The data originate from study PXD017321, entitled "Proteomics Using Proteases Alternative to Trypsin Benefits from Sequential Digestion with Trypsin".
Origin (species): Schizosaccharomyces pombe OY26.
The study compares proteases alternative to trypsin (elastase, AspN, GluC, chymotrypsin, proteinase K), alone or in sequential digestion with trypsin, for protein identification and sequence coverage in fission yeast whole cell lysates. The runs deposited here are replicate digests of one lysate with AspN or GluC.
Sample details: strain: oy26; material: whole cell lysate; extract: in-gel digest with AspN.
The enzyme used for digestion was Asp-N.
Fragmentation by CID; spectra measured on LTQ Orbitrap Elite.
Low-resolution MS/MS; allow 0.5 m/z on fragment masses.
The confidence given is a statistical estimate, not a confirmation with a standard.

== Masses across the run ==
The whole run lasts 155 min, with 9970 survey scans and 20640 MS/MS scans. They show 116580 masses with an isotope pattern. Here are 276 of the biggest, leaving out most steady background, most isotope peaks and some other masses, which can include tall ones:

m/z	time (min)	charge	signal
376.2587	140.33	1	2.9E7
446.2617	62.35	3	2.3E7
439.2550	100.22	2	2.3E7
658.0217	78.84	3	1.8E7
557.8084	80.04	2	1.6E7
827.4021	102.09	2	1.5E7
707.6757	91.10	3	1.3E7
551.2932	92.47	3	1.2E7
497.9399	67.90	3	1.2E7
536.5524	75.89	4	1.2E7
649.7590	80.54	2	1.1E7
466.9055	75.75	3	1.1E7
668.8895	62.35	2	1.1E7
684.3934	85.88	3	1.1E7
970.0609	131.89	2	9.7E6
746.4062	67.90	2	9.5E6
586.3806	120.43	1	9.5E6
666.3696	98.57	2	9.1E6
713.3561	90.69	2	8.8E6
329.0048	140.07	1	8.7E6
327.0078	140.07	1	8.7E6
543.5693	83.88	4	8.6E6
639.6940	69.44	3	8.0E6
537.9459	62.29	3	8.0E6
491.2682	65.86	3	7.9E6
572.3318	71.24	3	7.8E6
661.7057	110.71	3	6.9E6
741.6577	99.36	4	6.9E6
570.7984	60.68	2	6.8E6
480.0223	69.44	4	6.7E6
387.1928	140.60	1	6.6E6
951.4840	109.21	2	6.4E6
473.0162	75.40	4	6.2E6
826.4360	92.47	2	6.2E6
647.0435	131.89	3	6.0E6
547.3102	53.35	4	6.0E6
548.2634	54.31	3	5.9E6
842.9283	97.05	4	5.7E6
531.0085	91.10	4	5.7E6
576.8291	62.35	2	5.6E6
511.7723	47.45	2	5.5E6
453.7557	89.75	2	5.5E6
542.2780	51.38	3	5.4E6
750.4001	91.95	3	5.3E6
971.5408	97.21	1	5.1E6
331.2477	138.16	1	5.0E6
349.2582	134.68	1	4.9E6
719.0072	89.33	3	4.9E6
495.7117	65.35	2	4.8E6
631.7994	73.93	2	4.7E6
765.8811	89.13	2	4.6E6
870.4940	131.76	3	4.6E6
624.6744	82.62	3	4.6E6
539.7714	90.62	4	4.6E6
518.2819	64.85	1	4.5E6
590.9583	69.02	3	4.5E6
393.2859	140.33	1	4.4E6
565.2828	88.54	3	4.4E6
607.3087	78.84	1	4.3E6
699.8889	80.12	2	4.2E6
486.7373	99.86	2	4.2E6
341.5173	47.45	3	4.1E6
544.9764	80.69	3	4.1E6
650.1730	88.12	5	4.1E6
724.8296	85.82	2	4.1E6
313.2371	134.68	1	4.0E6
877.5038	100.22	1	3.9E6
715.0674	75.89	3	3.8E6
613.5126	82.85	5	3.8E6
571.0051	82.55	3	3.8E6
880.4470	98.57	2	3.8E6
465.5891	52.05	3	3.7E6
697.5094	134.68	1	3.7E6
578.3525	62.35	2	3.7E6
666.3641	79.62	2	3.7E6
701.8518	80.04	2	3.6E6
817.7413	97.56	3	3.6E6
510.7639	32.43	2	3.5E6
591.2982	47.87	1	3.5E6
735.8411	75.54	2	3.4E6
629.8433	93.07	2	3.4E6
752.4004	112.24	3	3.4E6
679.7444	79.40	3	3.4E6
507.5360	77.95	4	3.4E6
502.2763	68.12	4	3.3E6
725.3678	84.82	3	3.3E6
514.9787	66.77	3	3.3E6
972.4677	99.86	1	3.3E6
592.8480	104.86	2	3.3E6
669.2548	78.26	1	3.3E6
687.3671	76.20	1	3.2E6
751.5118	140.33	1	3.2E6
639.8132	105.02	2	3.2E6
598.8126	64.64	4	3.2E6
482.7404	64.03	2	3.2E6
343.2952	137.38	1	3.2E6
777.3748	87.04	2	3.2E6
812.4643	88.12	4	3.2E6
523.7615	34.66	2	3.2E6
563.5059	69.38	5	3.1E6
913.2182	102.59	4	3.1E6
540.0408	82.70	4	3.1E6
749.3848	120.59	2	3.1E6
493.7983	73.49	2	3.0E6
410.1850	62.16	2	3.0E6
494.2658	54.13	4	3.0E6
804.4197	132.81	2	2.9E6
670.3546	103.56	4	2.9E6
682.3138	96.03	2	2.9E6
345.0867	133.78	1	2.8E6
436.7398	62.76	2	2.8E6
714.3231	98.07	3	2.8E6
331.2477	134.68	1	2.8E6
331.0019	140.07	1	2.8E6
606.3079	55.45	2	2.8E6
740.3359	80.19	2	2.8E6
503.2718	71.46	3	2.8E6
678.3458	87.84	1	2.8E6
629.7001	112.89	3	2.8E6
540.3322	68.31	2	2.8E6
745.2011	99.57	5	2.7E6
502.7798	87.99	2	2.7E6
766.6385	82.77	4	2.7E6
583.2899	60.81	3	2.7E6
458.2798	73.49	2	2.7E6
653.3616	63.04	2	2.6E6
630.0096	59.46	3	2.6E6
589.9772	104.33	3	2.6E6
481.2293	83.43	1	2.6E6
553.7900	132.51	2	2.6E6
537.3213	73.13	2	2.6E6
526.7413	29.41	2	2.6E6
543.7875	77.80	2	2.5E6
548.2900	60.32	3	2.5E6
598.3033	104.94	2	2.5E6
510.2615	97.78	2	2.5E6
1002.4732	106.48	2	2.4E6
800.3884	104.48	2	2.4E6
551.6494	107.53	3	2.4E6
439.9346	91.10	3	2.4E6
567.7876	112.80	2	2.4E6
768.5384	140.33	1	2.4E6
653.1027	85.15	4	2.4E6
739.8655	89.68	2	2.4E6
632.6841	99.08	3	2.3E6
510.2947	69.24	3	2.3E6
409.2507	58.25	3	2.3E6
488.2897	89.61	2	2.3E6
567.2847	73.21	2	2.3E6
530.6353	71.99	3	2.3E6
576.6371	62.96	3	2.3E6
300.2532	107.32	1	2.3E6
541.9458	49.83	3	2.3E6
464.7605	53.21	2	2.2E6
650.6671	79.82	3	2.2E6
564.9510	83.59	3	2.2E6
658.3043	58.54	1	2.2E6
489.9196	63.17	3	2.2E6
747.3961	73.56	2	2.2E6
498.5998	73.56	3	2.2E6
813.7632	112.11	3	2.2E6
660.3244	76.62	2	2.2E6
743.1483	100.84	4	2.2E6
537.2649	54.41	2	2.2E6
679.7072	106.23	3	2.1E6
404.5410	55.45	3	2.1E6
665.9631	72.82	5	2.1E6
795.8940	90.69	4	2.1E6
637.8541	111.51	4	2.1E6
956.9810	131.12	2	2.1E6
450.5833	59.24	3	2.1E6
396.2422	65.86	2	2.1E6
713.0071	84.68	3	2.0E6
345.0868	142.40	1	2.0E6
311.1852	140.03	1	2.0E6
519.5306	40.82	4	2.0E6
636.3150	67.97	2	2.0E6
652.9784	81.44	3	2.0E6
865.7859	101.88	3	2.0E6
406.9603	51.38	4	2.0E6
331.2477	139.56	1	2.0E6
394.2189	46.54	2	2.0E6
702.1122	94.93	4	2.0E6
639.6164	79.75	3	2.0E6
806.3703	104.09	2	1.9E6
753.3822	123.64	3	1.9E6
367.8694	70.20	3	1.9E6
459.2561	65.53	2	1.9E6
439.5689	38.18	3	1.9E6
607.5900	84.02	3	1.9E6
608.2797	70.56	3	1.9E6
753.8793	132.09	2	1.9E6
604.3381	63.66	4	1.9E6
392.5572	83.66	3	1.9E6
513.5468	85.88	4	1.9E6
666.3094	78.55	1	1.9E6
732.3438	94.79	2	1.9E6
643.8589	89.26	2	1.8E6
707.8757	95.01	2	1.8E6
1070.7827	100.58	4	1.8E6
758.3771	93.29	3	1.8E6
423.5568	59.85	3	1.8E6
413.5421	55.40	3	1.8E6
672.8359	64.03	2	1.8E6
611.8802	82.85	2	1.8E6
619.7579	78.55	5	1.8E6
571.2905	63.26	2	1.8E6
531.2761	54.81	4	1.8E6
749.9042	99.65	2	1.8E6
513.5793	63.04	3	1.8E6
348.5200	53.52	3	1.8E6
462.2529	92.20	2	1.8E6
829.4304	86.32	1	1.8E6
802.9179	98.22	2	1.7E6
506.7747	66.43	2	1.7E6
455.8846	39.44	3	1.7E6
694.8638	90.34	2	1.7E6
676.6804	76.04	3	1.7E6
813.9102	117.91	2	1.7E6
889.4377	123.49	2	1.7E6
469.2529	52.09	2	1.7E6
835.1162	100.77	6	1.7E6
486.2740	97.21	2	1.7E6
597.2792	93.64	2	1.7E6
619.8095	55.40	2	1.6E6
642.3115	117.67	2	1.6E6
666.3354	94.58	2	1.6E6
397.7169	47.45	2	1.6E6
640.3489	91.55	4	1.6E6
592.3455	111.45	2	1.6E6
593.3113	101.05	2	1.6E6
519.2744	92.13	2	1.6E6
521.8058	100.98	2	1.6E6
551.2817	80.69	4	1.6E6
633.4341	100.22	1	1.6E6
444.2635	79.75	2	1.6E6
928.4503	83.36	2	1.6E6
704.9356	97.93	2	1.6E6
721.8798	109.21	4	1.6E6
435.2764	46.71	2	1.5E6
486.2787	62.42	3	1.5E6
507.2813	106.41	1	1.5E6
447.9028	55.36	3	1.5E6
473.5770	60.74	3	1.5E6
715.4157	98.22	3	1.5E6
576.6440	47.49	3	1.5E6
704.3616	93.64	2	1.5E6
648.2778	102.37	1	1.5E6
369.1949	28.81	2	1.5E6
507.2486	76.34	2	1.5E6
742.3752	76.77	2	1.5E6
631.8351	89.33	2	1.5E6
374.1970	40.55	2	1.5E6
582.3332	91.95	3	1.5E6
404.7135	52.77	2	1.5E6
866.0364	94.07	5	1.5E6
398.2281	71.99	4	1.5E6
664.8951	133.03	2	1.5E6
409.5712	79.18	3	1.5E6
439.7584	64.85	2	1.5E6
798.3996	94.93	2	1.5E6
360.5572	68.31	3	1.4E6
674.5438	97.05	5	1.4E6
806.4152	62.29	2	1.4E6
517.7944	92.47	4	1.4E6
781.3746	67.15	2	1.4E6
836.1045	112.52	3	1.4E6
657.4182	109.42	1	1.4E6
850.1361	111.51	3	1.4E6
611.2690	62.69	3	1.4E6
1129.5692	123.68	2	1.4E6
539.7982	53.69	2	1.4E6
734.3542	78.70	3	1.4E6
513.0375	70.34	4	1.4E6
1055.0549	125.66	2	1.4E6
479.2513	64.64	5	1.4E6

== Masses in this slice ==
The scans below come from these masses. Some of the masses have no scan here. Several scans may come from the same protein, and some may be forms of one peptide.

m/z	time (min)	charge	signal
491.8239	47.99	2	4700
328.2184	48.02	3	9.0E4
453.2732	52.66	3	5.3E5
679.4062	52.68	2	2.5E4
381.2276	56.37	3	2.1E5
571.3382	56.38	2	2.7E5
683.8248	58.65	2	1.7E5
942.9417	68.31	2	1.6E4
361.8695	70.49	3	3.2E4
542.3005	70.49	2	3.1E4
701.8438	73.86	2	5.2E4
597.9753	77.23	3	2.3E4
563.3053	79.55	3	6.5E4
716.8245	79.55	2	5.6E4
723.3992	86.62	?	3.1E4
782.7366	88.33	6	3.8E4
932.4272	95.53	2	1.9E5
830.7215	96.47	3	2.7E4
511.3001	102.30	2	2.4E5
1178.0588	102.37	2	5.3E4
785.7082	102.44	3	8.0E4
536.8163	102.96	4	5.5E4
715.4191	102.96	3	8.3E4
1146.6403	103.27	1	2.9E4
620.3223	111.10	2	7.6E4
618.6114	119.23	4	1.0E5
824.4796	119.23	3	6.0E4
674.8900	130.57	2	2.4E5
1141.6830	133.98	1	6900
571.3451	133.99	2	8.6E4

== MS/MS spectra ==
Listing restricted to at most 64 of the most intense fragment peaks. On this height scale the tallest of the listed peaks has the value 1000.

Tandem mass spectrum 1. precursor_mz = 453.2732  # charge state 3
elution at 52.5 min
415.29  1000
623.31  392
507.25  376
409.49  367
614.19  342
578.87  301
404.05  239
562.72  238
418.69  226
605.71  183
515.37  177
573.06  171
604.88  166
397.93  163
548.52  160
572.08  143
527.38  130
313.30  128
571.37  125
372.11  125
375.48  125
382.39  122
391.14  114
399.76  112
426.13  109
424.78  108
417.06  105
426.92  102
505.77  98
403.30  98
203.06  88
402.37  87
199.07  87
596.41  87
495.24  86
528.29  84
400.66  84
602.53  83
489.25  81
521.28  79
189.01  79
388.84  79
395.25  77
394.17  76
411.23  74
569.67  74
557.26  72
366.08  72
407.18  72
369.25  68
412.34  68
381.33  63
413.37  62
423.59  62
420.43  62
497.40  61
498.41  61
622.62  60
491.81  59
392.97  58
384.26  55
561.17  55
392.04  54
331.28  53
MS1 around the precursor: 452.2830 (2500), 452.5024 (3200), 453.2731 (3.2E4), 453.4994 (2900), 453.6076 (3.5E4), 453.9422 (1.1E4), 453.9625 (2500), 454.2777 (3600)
Ions assigned: 203.06 -> y2 +AL; 331.28 -> y3 +K; 402.37 -> y4 +A; 515.37 -> y5 +I; 507.25 -> y9(2+); 571.37 -> y10(2+) +E; 415.29 -> y11(3+) +T; 614.19 -> b11(2+); 384.26 -> y4-18; 199.07 -> b2-18; 189.01 -> a2
Assignment: DTEKKIQIAKAL - 99%

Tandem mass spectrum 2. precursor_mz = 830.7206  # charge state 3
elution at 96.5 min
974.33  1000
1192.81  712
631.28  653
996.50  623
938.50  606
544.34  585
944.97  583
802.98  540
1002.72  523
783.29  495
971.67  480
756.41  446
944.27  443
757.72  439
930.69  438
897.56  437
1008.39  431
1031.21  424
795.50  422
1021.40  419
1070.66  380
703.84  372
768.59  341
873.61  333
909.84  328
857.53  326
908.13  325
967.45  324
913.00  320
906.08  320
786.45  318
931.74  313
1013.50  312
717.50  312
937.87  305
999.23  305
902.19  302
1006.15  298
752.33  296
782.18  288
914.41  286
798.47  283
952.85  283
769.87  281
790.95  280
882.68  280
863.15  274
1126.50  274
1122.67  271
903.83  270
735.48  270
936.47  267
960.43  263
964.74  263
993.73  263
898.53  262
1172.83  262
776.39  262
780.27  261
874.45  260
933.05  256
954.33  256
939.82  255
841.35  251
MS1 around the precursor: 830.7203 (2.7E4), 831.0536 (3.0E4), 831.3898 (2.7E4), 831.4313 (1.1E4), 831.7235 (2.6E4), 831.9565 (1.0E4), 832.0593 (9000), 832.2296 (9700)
Ions assigned: 544.34 -> y5; 631.28 -> y6 +S; 1021.40 -> y9 +FNE; 1122.67 -> y10 +T; 897.56 -> b7; 996.50 -> b8 +V; 735.48 -> b12(2+); 930.69 -> b15(2+) +FNE; 974.33 -> b16(2+) +S; 1002.72 -> b17(2+) +G; 1172.83 -> b20(2+) +PNE; 898.53 -> b7+i
Assignment: DFYKTIEVEGWTFNESGPNEK - 99%

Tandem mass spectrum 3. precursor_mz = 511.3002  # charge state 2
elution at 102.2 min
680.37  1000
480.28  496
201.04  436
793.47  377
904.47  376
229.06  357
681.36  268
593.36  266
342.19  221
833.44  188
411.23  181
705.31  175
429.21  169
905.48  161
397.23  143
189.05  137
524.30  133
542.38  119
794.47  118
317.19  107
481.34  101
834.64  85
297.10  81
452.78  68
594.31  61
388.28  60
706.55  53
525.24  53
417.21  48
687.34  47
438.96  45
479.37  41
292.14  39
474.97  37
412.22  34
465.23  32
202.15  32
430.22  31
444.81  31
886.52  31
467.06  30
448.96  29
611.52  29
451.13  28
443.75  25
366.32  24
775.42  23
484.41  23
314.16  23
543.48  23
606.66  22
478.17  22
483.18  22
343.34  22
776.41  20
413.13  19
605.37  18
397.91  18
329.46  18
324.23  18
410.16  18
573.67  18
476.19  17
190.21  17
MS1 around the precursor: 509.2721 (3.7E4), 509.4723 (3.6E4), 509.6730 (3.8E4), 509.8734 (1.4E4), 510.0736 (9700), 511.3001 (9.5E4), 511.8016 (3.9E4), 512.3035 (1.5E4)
Ions assigned: 189.05 -> y2 +AV; 317.19 -> y3 +K; 480.28 -> y4 +Y; 593.36 -> y5 +L; 297.10 -> y5(2+); 680.37 -> y6 +S; 793.47 -> y7 +L; 397.23 -> y7(2+); 229.06 -> b2 +DL; 342.19 -> b3 +L; 429.21 -> b4 +S; 542.38 -> b5 +L; 705.31 -> b6 +Y; 833.44 -> b7 +K; 904.47 -> b8 +A; 775.42 -> y7-18; 411.23 -> b4-18; 524.30 -> b5-18; 687.34 -> b6-18; 886.52 -> b8-18; 201.04 -> a2; 314.16 -> a3; 412.22 -> b4-18+i; 430.22 -> b4+i; 481.34 -> y4+i; 525.24 -> b5-18+i; 543.48 -> b5+i; 594.31 -> y5+i; 681.36 -> y6+i; 794.47 -> y7+i; 905.48 -> b8+i
Assignment: DLLSLYKAV - 99%

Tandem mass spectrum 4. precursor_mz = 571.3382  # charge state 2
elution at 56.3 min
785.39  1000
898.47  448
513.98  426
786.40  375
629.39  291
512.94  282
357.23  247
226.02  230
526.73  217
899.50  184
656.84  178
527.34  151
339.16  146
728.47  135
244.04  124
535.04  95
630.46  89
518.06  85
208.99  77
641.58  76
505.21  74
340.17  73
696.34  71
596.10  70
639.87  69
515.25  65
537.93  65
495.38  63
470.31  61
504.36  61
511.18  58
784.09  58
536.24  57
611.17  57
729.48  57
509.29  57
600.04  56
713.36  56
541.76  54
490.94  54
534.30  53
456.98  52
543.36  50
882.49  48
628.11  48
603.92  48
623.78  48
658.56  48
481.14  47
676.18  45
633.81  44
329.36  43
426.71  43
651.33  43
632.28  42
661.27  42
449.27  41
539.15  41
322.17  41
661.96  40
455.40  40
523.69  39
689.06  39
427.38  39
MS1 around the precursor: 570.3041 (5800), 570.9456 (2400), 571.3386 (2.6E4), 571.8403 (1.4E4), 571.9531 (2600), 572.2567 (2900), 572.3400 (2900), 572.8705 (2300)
Ions assigned: 515.25 -> y5; 629.39 -> y6 +N; 728.47 -> y7 +V; 785.39 -> y8 +G; 898.47 -> y9 +I; 513.98 -> y10(2+) +K; 244.04 -> b2 +DK; 357.23 -> b3 +I; 882.49 -> b8; 526.73 -> b10(2+) +GI; 226.02 -> b2-18; 339.16 -> b3-18; 495.38 -> b5-18; 630.46 -> y6+i; 729.48 -> y7+i; 786.40 -> y8+i; 899.50 -> y9+i
Assignment: DKIGVNRVGIA - 99%

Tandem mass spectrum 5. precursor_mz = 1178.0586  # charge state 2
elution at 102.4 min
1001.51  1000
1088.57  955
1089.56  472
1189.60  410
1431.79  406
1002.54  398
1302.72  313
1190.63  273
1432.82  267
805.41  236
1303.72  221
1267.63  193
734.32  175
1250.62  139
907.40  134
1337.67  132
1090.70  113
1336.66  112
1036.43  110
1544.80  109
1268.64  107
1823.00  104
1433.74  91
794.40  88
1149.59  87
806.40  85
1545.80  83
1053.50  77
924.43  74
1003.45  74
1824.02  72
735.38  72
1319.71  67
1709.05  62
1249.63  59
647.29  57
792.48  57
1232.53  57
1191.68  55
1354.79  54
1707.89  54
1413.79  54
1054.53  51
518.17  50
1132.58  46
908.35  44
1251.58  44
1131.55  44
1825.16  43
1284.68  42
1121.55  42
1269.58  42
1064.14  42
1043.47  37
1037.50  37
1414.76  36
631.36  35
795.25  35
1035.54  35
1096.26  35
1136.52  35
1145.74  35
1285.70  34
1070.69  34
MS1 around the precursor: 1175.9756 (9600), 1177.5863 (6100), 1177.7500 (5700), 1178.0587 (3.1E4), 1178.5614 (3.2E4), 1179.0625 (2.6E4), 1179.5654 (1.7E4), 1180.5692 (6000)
Ions assigned: 518.17 -> y4; 647.29 -> y5 +E; 734.32 -> y6 +S; 805.41 -> y7 +A; 1001.51 -> y9 +PV; 1088.57 -> y10 +S; 1189.60 -> y11 +T; 1302.72 -> y12 +L; 1431.79 -> y13 +E; 1544.80 -> y14 +I; 1707.89 -> y15 +Y; 1823.00 -> y16 +D; 924.43 -> b8; 1053.50 -> b9 +E; 1267.63 -> b11 +LT; 1354.79 -> b12 +S; 1070.69 -> y10-18; 1284.68 -> y12-18; 1413.79 -> y13-18; 631.36 -> b6-17; 794.40 -> b7-17; 907.40 -> b8-17; 1035.54 -> b9-18; 1036.43 -> b9-17; 1149.59 -> b10-17; 1249.63 -> b11-18; 1250.62 -> b11-17; 1336.66 -> b12-18; 1337.67 -> b12-17; 735.38 -> y6+i; 795.25 -> b7-17+i; 806.40 -> y7+i; 908.35 -> b8-17+i; 1002.54 -> y9+i; 1037.50 -> b9-17+i; 1054.53 -> b9+i; 1089.56 -> y10+i; 1190.63 -> y11+i; 1251.58 -> b11-17+i; 1268.64 -> b11+i; 1303.72 -> y12+i; 1432.82 -> y13+i; 1545.80 -> y14+i; 1824.02 -> y16+i
Assignment: DNFGVDYIELTSPVASEQSRQ - 99%

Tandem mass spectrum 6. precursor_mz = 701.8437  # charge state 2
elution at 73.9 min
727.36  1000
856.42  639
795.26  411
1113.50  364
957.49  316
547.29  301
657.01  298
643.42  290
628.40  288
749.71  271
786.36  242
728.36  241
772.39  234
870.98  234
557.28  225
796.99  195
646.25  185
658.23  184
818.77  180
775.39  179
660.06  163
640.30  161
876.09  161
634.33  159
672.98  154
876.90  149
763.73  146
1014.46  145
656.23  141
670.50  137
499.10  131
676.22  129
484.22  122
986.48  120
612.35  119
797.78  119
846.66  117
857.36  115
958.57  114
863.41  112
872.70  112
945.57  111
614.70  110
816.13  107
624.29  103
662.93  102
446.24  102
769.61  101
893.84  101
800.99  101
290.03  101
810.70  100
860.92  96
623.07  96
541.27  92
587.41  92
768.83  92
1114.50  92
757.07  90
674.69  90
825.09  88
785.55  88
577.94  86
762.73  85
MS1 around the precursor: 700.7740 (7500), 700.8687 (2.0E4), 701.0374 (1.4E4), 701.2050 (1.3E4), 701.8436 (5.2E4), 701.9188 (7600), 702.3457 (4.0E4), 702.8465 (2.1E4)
Ions assigned: 290.03 -> y3 +DGV; 446.24 -> y5 +GV; 547.29 -> y6 +T; 676.22 -> y7 +E; 775.39 -> y8 +V; 945.57 -> y10 +VA; 557.28 -> b5; 628.40 -> b6 +A; 727.36 -> b7 +V; 856.42 -> b8 +E; 957.49 -> b9 +T; 1014.46 -> b10 +G; 1113.50 -> b11 +V; 728.36 -> b7+i; 857.36 -> b8+i; 958.57 -> b9+i; 1114.50 -> b11+i
Assignment: DDARVAVETGVDGV - 99%

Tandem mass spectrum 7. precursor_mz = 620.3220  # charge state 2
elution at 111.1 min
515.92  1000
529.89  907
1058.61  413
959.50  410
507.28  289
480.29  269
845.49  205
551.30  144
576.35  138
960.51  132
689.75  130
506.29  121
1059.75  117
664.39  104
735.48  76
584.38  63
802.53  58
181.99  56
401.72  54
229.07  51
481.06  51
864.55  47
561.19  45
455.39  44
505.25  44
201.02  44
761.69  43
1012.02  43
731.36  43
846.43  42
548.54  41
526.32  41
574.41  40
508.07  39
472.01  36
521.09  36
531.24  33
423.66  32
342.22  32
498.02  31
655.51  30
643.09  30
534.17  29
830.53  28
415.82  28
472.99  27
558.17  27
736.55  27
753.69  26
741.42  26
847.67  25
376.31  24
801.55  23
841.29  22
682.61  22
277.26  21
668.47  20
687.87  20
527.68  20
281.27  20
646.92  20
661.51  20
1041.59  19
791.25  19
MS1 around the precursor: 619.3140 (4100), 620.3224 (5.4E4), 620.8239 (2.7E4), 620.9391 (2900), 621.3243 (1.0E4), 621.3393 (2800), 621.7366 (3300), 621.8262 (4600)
Ions assigned: 181.99 -> y1 +Y; 281.27 -> y2 +V; 551.30 -> y4 +RN; 664.39 -> y5 +L; 735.48 -> y6 +A; 864.55 -> y7 +E; 506.29 -> y8(2+) +F; 229.07 -> b2 +DI; 376.31 -> b3 +F; 505.25 -> b4 +E; 576.35 -> b5 +A; 845.49 -> b7 +LR; 959.50 -> b8 +N; 480.29 -> b8(2+); 1058.61 -> b9 +V; 529.89 -> b9(2+); 1041.59 -> b9-17; 736.55 -> y6+i; 960.51 -> b8+i; 1059.75 -> b9+i
Assignment: DIFEALRNVY - 99%

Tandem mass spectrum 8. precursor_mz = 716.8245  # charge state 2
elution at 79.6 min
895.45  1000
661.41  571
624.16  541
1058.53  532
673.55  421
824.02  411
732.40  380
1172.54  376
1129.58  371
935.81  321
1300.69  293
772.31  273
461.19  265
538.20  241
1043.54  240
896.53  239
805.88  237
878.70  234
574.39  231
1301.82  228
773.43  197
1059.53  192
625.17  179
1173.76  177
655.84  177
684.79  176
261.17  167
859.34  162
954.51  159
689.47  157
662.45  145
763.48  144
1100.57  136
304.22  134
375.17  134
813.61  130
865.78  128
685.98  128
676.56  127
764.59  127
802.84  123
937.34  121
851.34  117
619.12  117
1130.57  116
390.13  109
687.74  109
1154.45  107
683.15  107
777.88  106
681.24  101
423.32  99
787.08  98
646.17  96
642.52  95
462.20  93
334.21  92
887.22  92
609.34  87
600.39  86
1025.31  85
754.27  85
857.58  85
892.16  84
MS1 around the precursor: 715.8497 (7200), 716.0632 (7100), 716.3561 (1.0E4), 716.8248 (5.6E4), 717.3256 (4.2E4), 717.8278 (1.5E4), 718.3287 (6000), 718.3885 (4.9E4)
Ions assigned: 261.17 -> y2 +KN; 390.13 -> y3 +E; 461.19 -> y4 +A; 574.39 -> y5 +L; 661.41 -> y6 +S; 732.40 -> y7 +A; 895.45 -> y8 +Y; 1058.53 -> y9 +Y; 1129.58 -> y10 +A; 304.22 -> b3 +DGM; 375.17 -> b4 +A; 538.20 -> b5 +Y; 772.31 -> b7 +YA; 859.34 -> b8 +S; 1043.54 -> b10 +LA; 1172.54 -> b11 +E; 1300.69 -> b12 +K; 754.27 -> b7-18; 954.51 -> b9-18; 1154.45 -> b11-18; 462.20 -> y4+i; 662.45 -> y6+i; 896.53 -> y8+i; 1059.53 -> y9+i; 1130.57 -> y10+i; 1301.82 -> b12+i
Assignment: DGMAYYASLAEKN - 99%

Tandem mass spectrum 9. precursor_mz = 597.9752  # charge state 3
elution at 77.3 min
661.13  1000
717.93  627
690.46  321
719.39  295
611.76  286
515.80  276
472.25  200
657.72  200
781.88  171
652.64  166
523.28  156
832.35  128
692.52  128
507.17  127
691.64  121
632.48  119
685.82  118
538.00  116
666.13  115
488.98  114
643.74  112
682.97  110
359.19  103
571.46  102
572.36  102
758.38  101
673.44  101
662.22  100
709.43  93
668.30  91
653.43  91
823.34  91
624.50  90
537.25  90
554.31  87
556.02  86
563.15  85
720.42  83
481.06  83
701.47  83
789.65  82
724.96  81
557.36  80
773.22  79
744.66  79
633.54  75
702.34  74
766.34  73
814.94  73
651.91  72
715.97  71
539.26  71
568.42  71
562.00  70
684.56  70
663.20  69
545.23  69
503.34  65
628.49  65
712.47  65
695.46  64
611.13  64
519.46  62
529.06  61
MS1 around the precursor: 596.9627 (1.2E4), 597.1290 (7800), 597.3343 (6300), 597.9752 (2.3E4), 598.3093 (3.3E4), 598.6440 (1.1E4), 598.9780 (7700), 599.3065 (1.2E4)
Ions assigned: 503.34 -> y4; 632.48 -> y5 +E; 719.39 -> y6 +S; 661.13 -> y11(2+); 359.19 -> b3 +DDQ; 472.25 -> b4 +I; 709.43 -> b12(2+); 690.46 -> a6; 481.06 -> y8(2+) or b8(2+); 832.35 -> b7 or y7; 720.42 -> y6+i
Assignment: DDQIVFNKLSEKNLE - 99%

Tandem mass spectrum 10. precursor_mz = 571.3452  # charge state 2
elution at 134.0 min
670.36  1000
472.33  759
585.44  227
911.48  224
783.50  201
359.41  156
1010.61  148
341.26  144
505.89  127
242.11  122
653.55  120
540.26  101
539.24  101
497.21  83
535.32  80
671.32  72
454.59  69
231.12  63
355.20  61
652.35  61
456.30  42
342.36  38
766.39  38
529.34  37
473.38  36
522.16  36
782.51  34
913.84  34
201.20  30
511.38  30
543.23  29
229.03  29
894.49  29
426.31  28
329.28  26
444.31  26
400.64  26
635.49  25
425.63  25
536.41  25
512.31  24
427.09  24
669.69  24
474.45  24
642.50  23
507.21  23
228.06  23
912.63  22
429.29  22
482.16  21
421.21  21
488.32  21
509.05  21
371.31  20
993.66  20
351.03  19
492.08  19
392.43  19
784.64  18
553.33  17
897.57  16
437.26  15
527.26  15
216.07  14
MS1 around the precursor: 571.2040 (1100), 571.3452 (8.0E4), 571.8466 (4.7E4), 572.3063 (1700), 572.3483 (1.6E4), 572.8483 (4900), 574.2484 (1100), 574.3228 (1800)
Ions assigned: 231.12 -> y2 +VL; 359.41 -> y3 +Q; 472.33 -> y4 +L; 585.44 -> y5 +L; 444.31 -> b4; 670.36 -> b6 +LL; 783.50 -> b7 +L; 911.48 -> b8 +Q; 1010.61 -> b9 +V; 341.26 -> y3-18; 426.31 -> b4-18; 539.24 -> b5-18; 540.26 -> b5-17; 652.35 -> b6-18; 766.39 -> b7-17; 894.49 -> b8-17; 201.20 -> a2; 529.34 -> a5; 473.38 -> y4+i; 671.32 -> b6+i; 784.64 -> b7+i; 912.63 -> b8+i
Assignment: DITNLLLQVL - 99%

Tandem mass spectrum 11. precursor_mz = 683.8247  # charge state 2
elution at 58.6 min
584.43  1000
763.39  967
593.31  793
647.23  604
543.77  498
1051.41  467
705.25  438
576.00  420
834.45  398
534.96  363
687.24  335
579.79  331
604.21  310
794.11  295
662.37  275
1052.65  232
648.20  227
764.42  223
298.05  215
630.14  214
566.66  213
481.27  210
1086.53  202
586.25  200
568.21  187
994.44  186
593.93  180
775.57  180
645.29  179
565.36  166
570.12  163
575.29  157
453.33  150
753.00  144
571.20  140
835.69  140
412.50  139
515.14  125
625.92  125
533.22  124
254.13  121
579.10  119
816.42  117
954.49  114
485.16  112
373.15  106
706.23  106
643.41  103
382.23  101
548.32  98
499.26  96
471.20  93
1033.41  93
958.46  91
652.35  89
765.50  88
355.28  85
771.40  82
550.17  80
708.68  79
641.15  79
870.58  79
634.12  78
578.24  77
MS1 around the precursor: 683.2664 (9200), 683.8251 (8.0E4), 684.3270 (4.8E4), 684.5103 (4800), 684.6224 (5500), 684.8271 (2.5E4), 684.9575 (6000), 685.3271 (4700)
Ions assigned: 565.36 -> y4; 662.37 -> y5 +P; 763.39 -> y6 +T; 382.23 -> y6(2+); 834.45 -> y7 +A; 994.44 -> y8 +C(+57.02); 1051.41 -> y9 +G; 576.00 -> y10(2+) +V; 373.15 -> b4; 533.22 -> b5 +C(+57.02); 604.21 -> b6 +A; 705.25 -> b7 +T; 958.46 -> b9 +PR; 1086.53 -> b10 +Q; 543.77 -> b10(2+); 593.31 -> b11(2+) +V; 645.29 -> y5-17; 816.42 -> y7-18; 298.05 -> b3-18; 515.14 -> b5-18; 586.25 -> b6-18; 687.24 -> b7-18; 706.23 -> b7+i; 764.42 -> y6+i
Assignment: DTVGC(+57.02)ATPRQVY - 99%

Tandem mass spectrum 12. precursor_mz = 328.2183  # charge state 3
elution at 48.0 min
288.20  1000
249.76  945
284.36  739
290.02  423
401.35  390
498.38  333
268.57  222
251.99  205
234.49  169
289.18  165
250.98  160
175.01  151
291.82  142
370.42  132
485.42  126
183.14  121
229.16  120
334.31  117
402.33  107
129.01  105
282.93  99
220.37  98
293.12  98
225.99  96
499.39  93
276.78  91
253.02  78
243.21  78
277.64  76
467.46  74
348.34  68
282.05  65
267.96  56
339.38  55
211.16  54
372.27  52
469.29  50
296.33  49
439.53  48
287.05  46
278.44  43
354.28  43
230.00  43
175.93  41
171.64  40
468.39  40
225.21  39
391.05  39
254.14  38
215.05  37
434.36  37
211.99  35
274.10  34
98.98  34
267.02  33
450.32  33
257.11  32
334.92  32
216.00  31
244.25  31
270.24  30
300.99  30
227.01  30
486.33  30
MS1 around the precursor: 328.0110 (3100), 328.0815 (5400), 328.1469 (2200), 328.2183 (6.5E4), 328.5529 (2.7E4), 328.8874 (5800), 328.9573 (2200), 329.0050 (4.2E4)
Ions assigned: 175.01 -> y1 +R; 288.20 -> y2 +L; 401.35 -> y3 +I; 498.38 -> y4 +P; 249.76 -> y4(2+); 370.42 -> y6(2+) +KL; 434.36 -> y7(2+) +K; 290.02 -> y7(3+); 372.27 -> b3 +DKK; 485.42 -> b4 +L; 291.82 -> b5(2+) +P; 354.28 -> b3-18; 282.93 -> b5-18(2+); 402.33 -> y3+i; 486.33 -> b4+i; 499.39 -> y4+i
Assignment: DKKLPILR - 99%

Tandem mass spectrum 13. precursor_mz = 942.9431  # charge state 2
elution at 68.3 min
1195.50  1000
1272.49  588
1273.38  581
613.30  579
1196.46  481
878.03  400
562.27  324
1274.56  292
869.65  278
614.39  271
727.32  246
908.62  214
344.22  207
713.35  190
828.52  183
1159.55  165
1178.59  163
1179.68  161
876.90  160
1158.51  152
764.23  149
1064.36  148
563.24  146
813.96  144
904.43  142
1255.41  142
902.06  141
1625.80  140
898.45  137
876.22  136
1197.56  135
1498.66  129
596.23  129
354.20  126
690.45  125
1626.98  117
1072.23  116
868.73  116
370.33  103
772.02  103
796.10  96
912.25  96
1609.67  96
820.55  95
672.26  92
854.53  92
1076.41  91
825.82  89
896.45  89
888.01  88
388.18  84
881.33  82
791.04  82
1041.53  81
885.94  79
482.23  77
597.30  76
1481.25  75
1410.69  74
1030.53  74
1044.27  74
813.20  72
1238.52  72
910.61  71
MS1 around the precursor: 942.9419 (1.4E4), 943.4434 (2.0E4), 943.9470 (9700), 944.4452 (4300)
Ions assigned: 388.18 -> y3 +QQL; 613.30 -> y5 +PQ; 727.32 -> y6 +N; 1195.50 -> y10; 1410.69 -> y12 +SK; 344.22 -> b3 +DID; 562.27 -> b5 +MS; 1030.53 -> b9; 1158.51 -> b10 +Q; 1272.49 -> b11 +N; 1625.80 -> b14 +PQQ; 813.20 -> b14(2+); 596.23 -> y5-17; 672.26 -> b6-18; 898.45 -> b8-18; 1255.41 -> b11-17; 563.24 -> b5+i; 614.39 -> y5+i; 1196.46 -> y10+i; 1273.38 -> b11+i; 1626.98 -> b14+i
Assignment: DIDMSKPENQNPQQQL - 99%

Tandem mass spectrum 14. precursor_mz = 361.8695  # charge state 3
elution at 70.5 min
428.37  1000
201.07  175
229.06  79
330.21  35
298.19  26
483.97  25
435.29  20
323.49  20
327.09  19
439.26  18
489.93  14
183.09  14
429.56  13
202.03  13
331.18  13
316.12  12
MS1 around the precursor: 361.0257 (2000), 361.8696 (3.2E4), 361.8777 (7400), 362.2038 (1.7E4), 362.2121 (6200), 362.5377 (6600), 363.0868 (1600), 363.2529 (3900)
Ions assigned: 298.19 -> y4(2+); 428.37 -> y6(2+) +FL; 229.06 -> b2 +DL; 201.07 -> a2
Assignment: DLFLRYTR - 85%

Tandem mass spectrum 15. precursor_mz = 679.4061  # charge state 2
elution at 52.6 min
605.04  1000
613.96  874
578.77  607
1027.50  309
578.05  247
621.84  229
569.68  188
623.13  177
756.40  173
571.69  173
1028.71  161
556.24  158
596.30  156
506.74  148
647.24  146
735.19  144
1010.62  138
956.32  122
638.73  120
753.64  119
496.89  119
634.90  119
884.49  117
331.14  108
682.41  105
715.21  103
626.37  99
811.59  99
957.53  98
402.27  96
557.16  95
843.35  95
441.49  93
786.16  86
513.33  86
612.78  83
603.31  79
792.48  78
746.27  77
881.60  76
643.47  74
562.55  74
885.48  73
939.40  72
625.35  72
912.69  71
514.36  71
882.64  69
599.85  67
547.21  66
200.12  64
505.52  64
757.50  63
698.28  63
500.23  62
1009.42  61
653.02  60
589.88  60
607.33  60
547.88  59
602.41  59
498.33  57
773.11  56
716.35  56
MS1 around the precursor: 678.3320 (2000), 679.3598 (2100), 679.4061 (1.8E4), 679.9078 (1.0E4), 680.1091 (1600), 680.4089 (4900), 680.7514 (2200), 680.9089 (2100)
Same neutral mass as scan 1, at another charge and at about the same time. Recurring here: scan 1's b11(2+), y3 and y4.
Ions assigned: 331.14 -> y3 +KAL; 402.27 -> y4 +A; 643.47 -> y6 +QI; 756.40 -> y7 +I; 884.49 -> y8 +K; 506.74 -> y9(2+) +K; 621.84 -> y11(2+) +TE; 715.21 -> b6; 843.35 -> b7 +Q; 956.32 -> b8 +I; 1027.50 -> b9 +A; 578.77 -> b10(2+) +K; 613.96 -> b11(2+) +A; 625.35 -> y6-18; 698.28 -> b6-17; 939.40 -> b8-17; 1009.42 -> b9-18; 716.35 -> b6+i; 757.50 -> y7+i; 885.48 -> y8+i
Assignment: DTEKKIQIAKAL - 99%

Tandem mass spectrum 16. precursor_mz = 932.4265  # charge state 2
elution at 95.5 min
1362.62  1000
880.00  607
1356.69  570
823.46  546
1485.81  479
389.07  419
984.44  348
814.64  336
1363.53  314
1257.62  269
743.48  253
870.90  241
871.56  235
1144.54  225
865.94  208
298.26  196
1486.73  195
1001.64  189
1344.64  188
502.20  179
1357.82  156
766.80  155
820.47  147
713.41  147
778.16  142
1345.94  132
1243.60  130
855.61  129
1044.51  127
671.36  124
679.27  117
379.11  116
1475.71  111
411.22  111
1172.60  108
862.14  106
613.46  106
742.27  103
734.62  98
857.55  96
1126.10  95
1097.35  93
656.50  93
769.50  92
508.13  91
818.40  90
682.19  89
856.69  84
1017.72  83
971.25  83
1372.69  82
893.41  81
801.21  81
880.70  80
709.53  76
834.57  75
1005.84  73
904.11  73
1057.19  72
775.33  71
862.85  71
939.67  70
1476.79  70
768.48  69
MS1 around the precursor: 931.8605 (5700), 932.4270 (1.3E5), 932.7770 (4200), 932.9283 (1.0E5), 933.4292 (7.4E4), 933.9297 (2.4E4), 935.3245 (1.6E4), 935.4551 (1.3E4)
Ions assigned: 379.11 -> y3 +C(+57.02)LS; 508.13 -> y4 +E; 820.47 -> y7 +KAL; 1362.62 -> y12; 1475.71 -> y13 +L; 818.40 -> y14(2+) +C(+57.02); 389.07 -> b3 +DLC(+57.02); 502.20 -> b4 +L; 1044.51 -> b9; 1172.60 -> b10 +K; 1243.60 -> b11 +A; 1356.69 -> b12 +L; 1485.81 -> b13 +E; 743.48 -> b13(2+); 823.46 -> b14(2+) +C(+57.02); 880.00 -> b15(2+) +L; 1344.64 -> y12-18; 1144.54 -> a10; 1357.82 -> b12+i; 1363.53 -> y12+i; 1476.79 -> y13+i; 1486.73 -> b13+i
Assignment: DLC(+57.02)LPDNSEKALEC(+57.02)LS - 99%

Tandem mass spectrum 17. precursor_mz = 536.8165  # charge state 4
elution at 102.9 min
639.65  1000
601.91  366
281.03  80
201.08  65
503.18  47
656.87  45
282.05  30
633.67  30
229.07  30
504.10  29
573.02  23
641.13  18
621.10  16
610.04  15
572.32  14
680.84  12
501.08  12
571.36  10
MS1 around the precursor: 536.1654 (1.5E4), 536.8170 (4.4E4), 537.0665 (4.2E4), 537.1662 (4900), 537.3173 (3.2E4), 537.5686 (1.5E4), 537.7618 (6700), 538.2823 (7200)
Ions assigned: 656.87 -> y13(2+); 573.02 -> y16(3+) +LYK; 601.91 -> y17(3+) +S; 639.65 -> y18(3+) +L; 229.07 -> b2 +DL; 201.08 -> a2
Assignment: DLLSLYKAVDKIGVNRVGIA - 90%

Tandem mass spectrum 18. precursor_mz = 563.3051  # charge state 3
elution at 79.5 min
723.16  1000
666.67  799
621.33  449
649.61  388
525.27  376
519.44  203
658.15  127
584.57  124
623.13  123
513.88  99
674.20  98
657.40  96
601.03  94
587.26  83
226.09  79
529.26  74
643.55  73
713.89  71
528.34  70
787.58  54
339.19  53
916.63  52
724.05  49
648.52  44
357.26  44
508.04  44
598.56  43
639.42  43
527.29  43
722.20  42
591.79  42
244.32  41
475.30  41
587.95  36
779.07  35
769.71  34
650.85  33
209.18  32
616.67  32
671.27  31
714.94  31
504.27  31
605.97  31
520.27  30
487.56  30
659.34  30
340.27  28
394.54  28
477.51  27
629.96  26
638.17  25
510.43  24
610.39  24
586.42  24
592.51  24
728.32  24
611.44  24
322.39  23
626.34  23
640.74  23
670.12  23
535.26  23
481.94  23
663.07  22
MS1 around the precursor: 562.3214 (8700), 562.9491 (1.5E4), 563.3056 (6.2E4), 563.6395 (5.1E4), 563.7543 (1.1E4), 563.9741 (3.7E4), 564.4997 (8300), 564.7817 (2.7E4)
Ions assigned: 787.58 -> y6; 916.63 -> y7 +E; 587.26 -> y9(2+) +AW; 623.13 -> y10(2+) +A; 666.67 -> y11(2+) +S; 723.16 -> y12(2+) +L; 525.27 -> y13(3+) +K; 357.26 -> b3 +DKL; 586.42 -> b6 +SAA; 657.40 -> y11-18(2+); 649.61 -> b11-18(2+)
Assignment: DKLSAAWEEERKLL - 99%

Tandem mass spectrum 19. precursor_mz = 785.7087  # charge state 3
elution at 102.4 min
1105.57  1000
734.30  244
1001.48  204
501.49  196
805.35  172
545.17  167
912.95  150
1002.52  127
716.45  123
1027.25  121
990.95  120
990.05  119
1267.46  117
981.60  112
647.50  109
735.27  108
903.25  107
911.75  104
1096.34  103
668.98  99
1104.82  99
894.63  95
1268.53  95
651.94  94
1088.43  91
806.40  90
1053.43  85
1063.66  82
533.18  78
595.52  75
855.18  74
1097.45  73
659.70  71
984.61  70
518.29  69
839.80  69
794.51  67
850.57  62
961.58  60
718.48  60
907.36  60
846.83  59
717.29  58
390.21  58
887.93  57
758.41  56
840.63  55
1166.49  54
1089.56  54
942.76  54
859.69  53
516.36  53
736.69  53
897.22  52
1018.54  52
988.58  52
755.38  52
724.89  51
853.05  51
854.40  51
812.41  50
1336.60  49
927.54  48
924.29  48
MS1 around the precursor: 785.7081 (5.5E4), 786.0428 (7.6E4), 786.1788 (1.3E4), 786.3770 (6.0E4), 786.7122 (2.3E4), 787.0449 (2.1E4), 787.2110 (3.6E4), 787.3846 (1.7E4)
Same neutral mass as scan 5, in a different charge state and at about the same time. Shared peaks include that scan's b8, b9, b11, y4, y6, y7, y9 and y10.
Ions assigned: 390.21 -> y3 +SRQ; 518.29 -> y4 +Q; 734.30 -> y6 +SE; 805.35 -> y7 +A; 1001.48 -> y9 +PV; 501.49 -> y9(2+); 1088.43 -> y10 +S; 545.17 -> y10(2+); 651.94 -> y12(2+) +LT; 716.45 -> y13(2+) +E; 854.40 -> y15(2+) +YI; 911.75 -> y16(2+) +D; 961.58 -> y17(2+) +V; 990.05 -> y18(2+) +G; 1063.66 -> y19(2+) +F; 533.18 -> b5; 924.29 -> b8 +DYI; 1053.43 -> b9 +E; 1166.49 -> b10 +L; 1267.46 -> b11 +T; 1027.25 -> b19(2+); 1104.82 -> b20(2+) +R; 907.36 -> b8-17; 1336.60 -> b12-18; 668.98 -> b12-18(2+); 735.27 -> y6+i; 806.40 -> y7+i; 1002.52 -> y9+i; 1089.56 -> y10+i; 1268.53 -> b11+i
Assignment: DNFGVDYIELTSPVASEQSRQ - 99%

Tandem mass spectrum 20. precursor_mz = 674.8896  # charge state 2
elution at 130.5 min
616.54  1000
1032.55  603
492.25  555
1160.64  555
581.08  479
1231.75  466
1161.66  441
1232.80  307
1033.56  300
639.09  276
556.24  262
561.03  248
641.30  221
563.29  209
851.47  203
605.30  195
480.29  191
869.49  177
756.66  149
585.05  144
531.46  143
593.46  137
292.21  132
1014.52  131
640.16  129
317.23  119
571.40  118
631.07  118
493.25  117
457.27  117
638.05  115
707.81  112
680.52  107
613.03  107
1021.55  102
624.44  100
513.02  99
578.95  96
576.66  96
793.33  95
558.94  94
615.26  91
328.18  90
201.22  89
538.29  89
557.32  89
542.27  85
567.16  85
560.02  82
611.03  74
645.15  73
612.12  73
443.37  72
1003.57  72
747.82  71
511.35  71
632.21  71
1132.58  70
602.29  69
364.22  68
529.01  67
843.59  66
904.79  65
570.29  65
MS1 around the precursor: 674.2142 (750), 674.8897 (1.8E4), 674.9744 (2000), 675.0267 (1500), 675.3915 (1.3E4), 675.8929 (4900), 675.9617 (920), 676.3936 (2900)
Against scan 3, this peptide measures about 327.18 Da heavier. Recurring here: that scan's y3, y4, y5 and y6. Shifted by that mass: scan 3's b2 to 556.24 (b5 here), b5 to 869.49 (b8 here), b6 to 1032.55 (b9 here), b7 to 1160.64 (b10 here), b8 to 1231.75 (b11 here).
Ions assigned: 317.23 -> y3 +KAV; 480.29 -> y4 +Y; 593.46 -> y5 +L; 680.52 -> y6 +S; 1021.55 -> y9 +DLL; 511.35 -> y9(2+); 561.03 -> y10(2+) +V; 328.18 -> b3 +DLV; 443.37 -> b4 +D; 556.24 -> b5 +L; 869.49 -> b8 +LSL; 1032.55 -> b9 +Y; 1160.64 -> b10 +K; 581.08 -> b10(2+); 1231.75 -> b11 +A; 616.54 -> b11(2+); 1003.57 -> y9-18; 538.29 -> b5-18; 851.47 -> b8-18; 1014.52 -> b9-18; 201.22 -> a2; 1132.58 -> a10; 557.32 -> b5+i; 1033.56 -> b9+i; 1161.66 -> b10+i; 1232.80 -> b11+i
Assignment: DLVDLLSLYKAV - 99%

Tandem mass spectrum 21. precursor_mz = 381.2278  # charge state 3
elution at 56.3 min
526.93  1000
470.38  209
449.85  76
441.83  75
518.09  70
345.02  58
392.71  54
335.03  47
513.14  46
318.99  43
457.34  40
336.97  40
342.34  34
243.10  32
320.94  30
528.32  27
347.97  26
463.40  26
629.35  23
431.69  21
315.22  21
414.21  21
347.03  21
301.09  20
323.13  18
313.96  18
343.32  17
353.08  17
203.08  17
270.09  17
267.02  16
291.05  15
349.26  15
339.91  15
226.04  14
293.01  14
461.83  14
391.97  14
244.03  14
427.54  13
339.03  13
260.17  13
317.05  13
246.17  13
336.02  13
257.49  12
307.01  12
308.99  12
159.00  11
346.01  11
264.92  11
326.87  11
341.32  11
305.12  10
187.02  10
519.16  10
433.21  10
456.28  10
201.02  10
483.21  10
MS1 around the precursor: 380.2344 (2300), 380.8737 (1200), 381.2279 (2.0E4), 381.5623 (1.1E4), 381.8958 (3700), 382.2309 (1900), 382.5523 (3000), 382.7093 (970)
Ions assigned: 629.35 -> y6; 315.22 -> y6(2+); 449.85 -> y9(2+) +IGV; 414.21 -> b4; 513.14 -> b5 +V; 470.38 -> b9(2+); 526.93 -> b10(2+) +I
Assignment: DKIGVNRVGIA - 99%

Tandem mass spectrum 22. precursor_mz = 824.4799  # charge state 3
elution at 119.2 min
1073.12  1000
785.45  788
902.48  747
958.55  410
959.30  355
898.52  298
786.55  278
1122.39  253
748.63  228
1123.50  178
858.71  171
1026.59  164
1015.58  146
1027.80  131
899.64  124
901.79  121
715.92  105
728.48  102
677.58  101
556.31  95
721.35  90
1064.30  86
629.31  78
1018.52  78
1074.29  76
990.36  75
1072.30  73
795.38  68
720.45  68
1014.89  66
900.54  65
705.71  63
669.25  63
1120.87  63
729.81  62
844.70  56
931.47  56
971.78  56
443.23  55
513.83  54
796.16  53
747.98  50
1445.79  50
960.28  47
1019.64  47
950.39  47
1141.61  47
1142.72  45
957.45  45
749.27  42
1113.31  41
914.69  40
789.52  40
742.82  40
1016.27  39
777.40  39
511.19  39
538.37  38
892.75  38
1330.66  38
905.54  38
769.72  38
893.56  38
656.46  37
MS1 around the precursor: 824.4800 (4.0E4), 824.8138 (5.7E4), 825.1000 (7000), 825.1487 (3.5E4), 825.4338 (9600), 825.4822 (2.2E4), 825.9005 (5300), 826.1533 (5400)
Compared with scan 17, the neutral mass is about 327.18 Da heavier. Recurring here: scan 17's y13(2+). Moved by the same mass, divided by the ion's charge: scan 17's b2 to 556.31 (b5 here), y18(3+) to 748.63 (y21(3+) here).
Ions assigned: 629.31 -> y6; 728.48 -> y7 +V; 785.45 -> y8 +G; 898.52 -> y9 +I; 1026.59 -> y10 +K; 513.83 -> y10(2+); 1141.61 -> y11 +D; 656.46 -> y13(2+) +AV; 720.45 -> y14(2+) +K; 858.71 -> y16(2+) +LY; 902.48 -> y17(2+) +S; 958.55 -> y18(2+) +L; 1015.58 -> y19(2+) +L; 1073.12 -> y20(2+) +D; 1122.39 -> y21(2+) +V; 748.63 -> y21(3+); 443.23 -> b4; 556.31 -> b5 +L; 669.25 -> b6 +L; 1330.66 -> b12; 1445.79 -> b13 +D; 786.55 -> y8+i; 899.64 -> y9+i
Assignment: DLVDLLSLYKAVDKIGVNRVGIA - 99%

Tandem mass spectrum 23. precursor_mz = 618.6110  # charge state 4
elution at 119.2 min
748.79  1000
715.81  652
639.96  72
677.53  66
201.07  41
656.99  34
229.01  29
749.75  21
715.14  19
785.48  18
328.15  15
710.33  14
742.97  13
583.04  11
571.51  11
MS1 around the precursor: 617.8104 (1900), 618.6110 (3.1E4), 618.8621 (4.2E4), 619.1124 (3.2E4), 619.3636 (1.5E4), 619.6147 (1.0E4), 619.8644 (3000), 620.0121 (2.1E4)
Ions assigned: 785.48 -> y8; 715.81 -> y20(3+); 748.79 -> y21(3+) +V; 229.01 -> b2 +DL; 328.15 -> b3 +V; 201.07 -> a2
Assignment: DLVDLLSLYKAVDKIGVNRVGIA - 60%

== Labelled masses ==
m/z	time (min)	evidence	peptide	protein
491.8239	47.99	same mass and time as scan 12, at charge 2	DKKLPILR	erg9
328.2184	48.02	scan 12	DKKLPILR	erg9
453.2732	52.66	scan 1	DTEKKIQIAKAL	lys4
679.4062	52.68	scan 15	DTEKKIQIAKAL	lys4
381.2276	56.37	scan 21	DKIGVNRVGIA	lys4
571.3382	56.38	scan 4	DKIGVNRVGIA	lys4
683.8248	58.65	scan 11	DTVGC(+57.02)ATPRQVY	lys4
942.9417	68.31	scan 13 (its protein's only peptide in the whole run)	DIDMSKPENQNPQQQL	SPBP35G2.12 (rests on one peptide)
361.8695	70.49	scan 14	DLFLRYTR	erg9
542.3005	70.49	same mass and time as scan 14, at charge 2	DLFLRYTR	erg9
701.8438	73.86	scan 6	DDARVAVETGVDGV	lys4
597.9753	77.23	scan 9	DDQIVFNKLSEKNLE	hsp78
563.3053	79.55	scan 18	DKLSAAWEEERKLL	hsp78
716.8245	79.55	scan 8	DGMAYYASLAEKN	erg9
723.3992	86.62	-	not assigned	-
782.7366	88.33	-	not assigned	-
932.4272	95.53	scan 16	DLC(+57.02)LPDNSEKALEC(+57.02)LS	erg9
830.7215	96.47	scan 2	DFYKTIEVEGWTFNESGPNEK	erg9
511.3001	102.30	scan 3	DLLSLYKAV	lys4
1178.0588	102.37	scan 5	DNFGVDYIELTSPVASEQSRQ	lys4
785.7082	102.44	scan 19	DNFGVDYIELTSPVASEQSRQ	lys4
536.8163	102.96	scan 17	DLLSLYKAVDKIGVNRVGIA	lys4
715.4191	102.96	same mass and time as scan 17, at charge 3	DLLSLYKAVDKIGVNRVGIA	lys4
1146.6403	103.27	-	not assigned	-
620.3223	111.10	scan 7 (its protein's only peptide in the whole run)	DIFEALRNVY	ade4 (rests on one peptide)
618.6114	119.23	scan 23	DLVDLLSLYKAVDKIGVNRVGIA (uncertain)	lys4, if the peptide is right
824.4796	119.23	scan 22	DLVDLLSLYKAVDKIGVNRVGIA	lys4
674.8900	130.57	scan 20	DLVDLLSLYKAV	lys4
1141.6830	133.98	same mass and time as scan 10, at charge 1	DITNLLLQVL	hsp78
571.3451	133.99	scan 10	DITNLLLQVL	hsp78

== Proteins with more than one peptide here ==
- Scans 1, 3, 4, 5, 6, 11, 15, 17, 19, 20, 21 and 22: 9 peptides of Homocitrate synthase, mitochondrial (lys4, Q9Y823). These scans cover residues 54-86, 109-122 and 173-207 of its 418 residues. Scan 23 may belong here too.
- Scans 2, 8, 12, 14 and 16: 5 peptides of Squalene synthase (erg9, P36596). These scans cover residues 86-114, 149-161, 249-264 and 340-347 of its 460 residues.
- Scans 9, 10 and 18: 3 peptides of Heat shock protein 78, mitochondrial (hsp78, O74402). These scans cover residues 389-402, 619-628 and 692-706 of its 803 residues.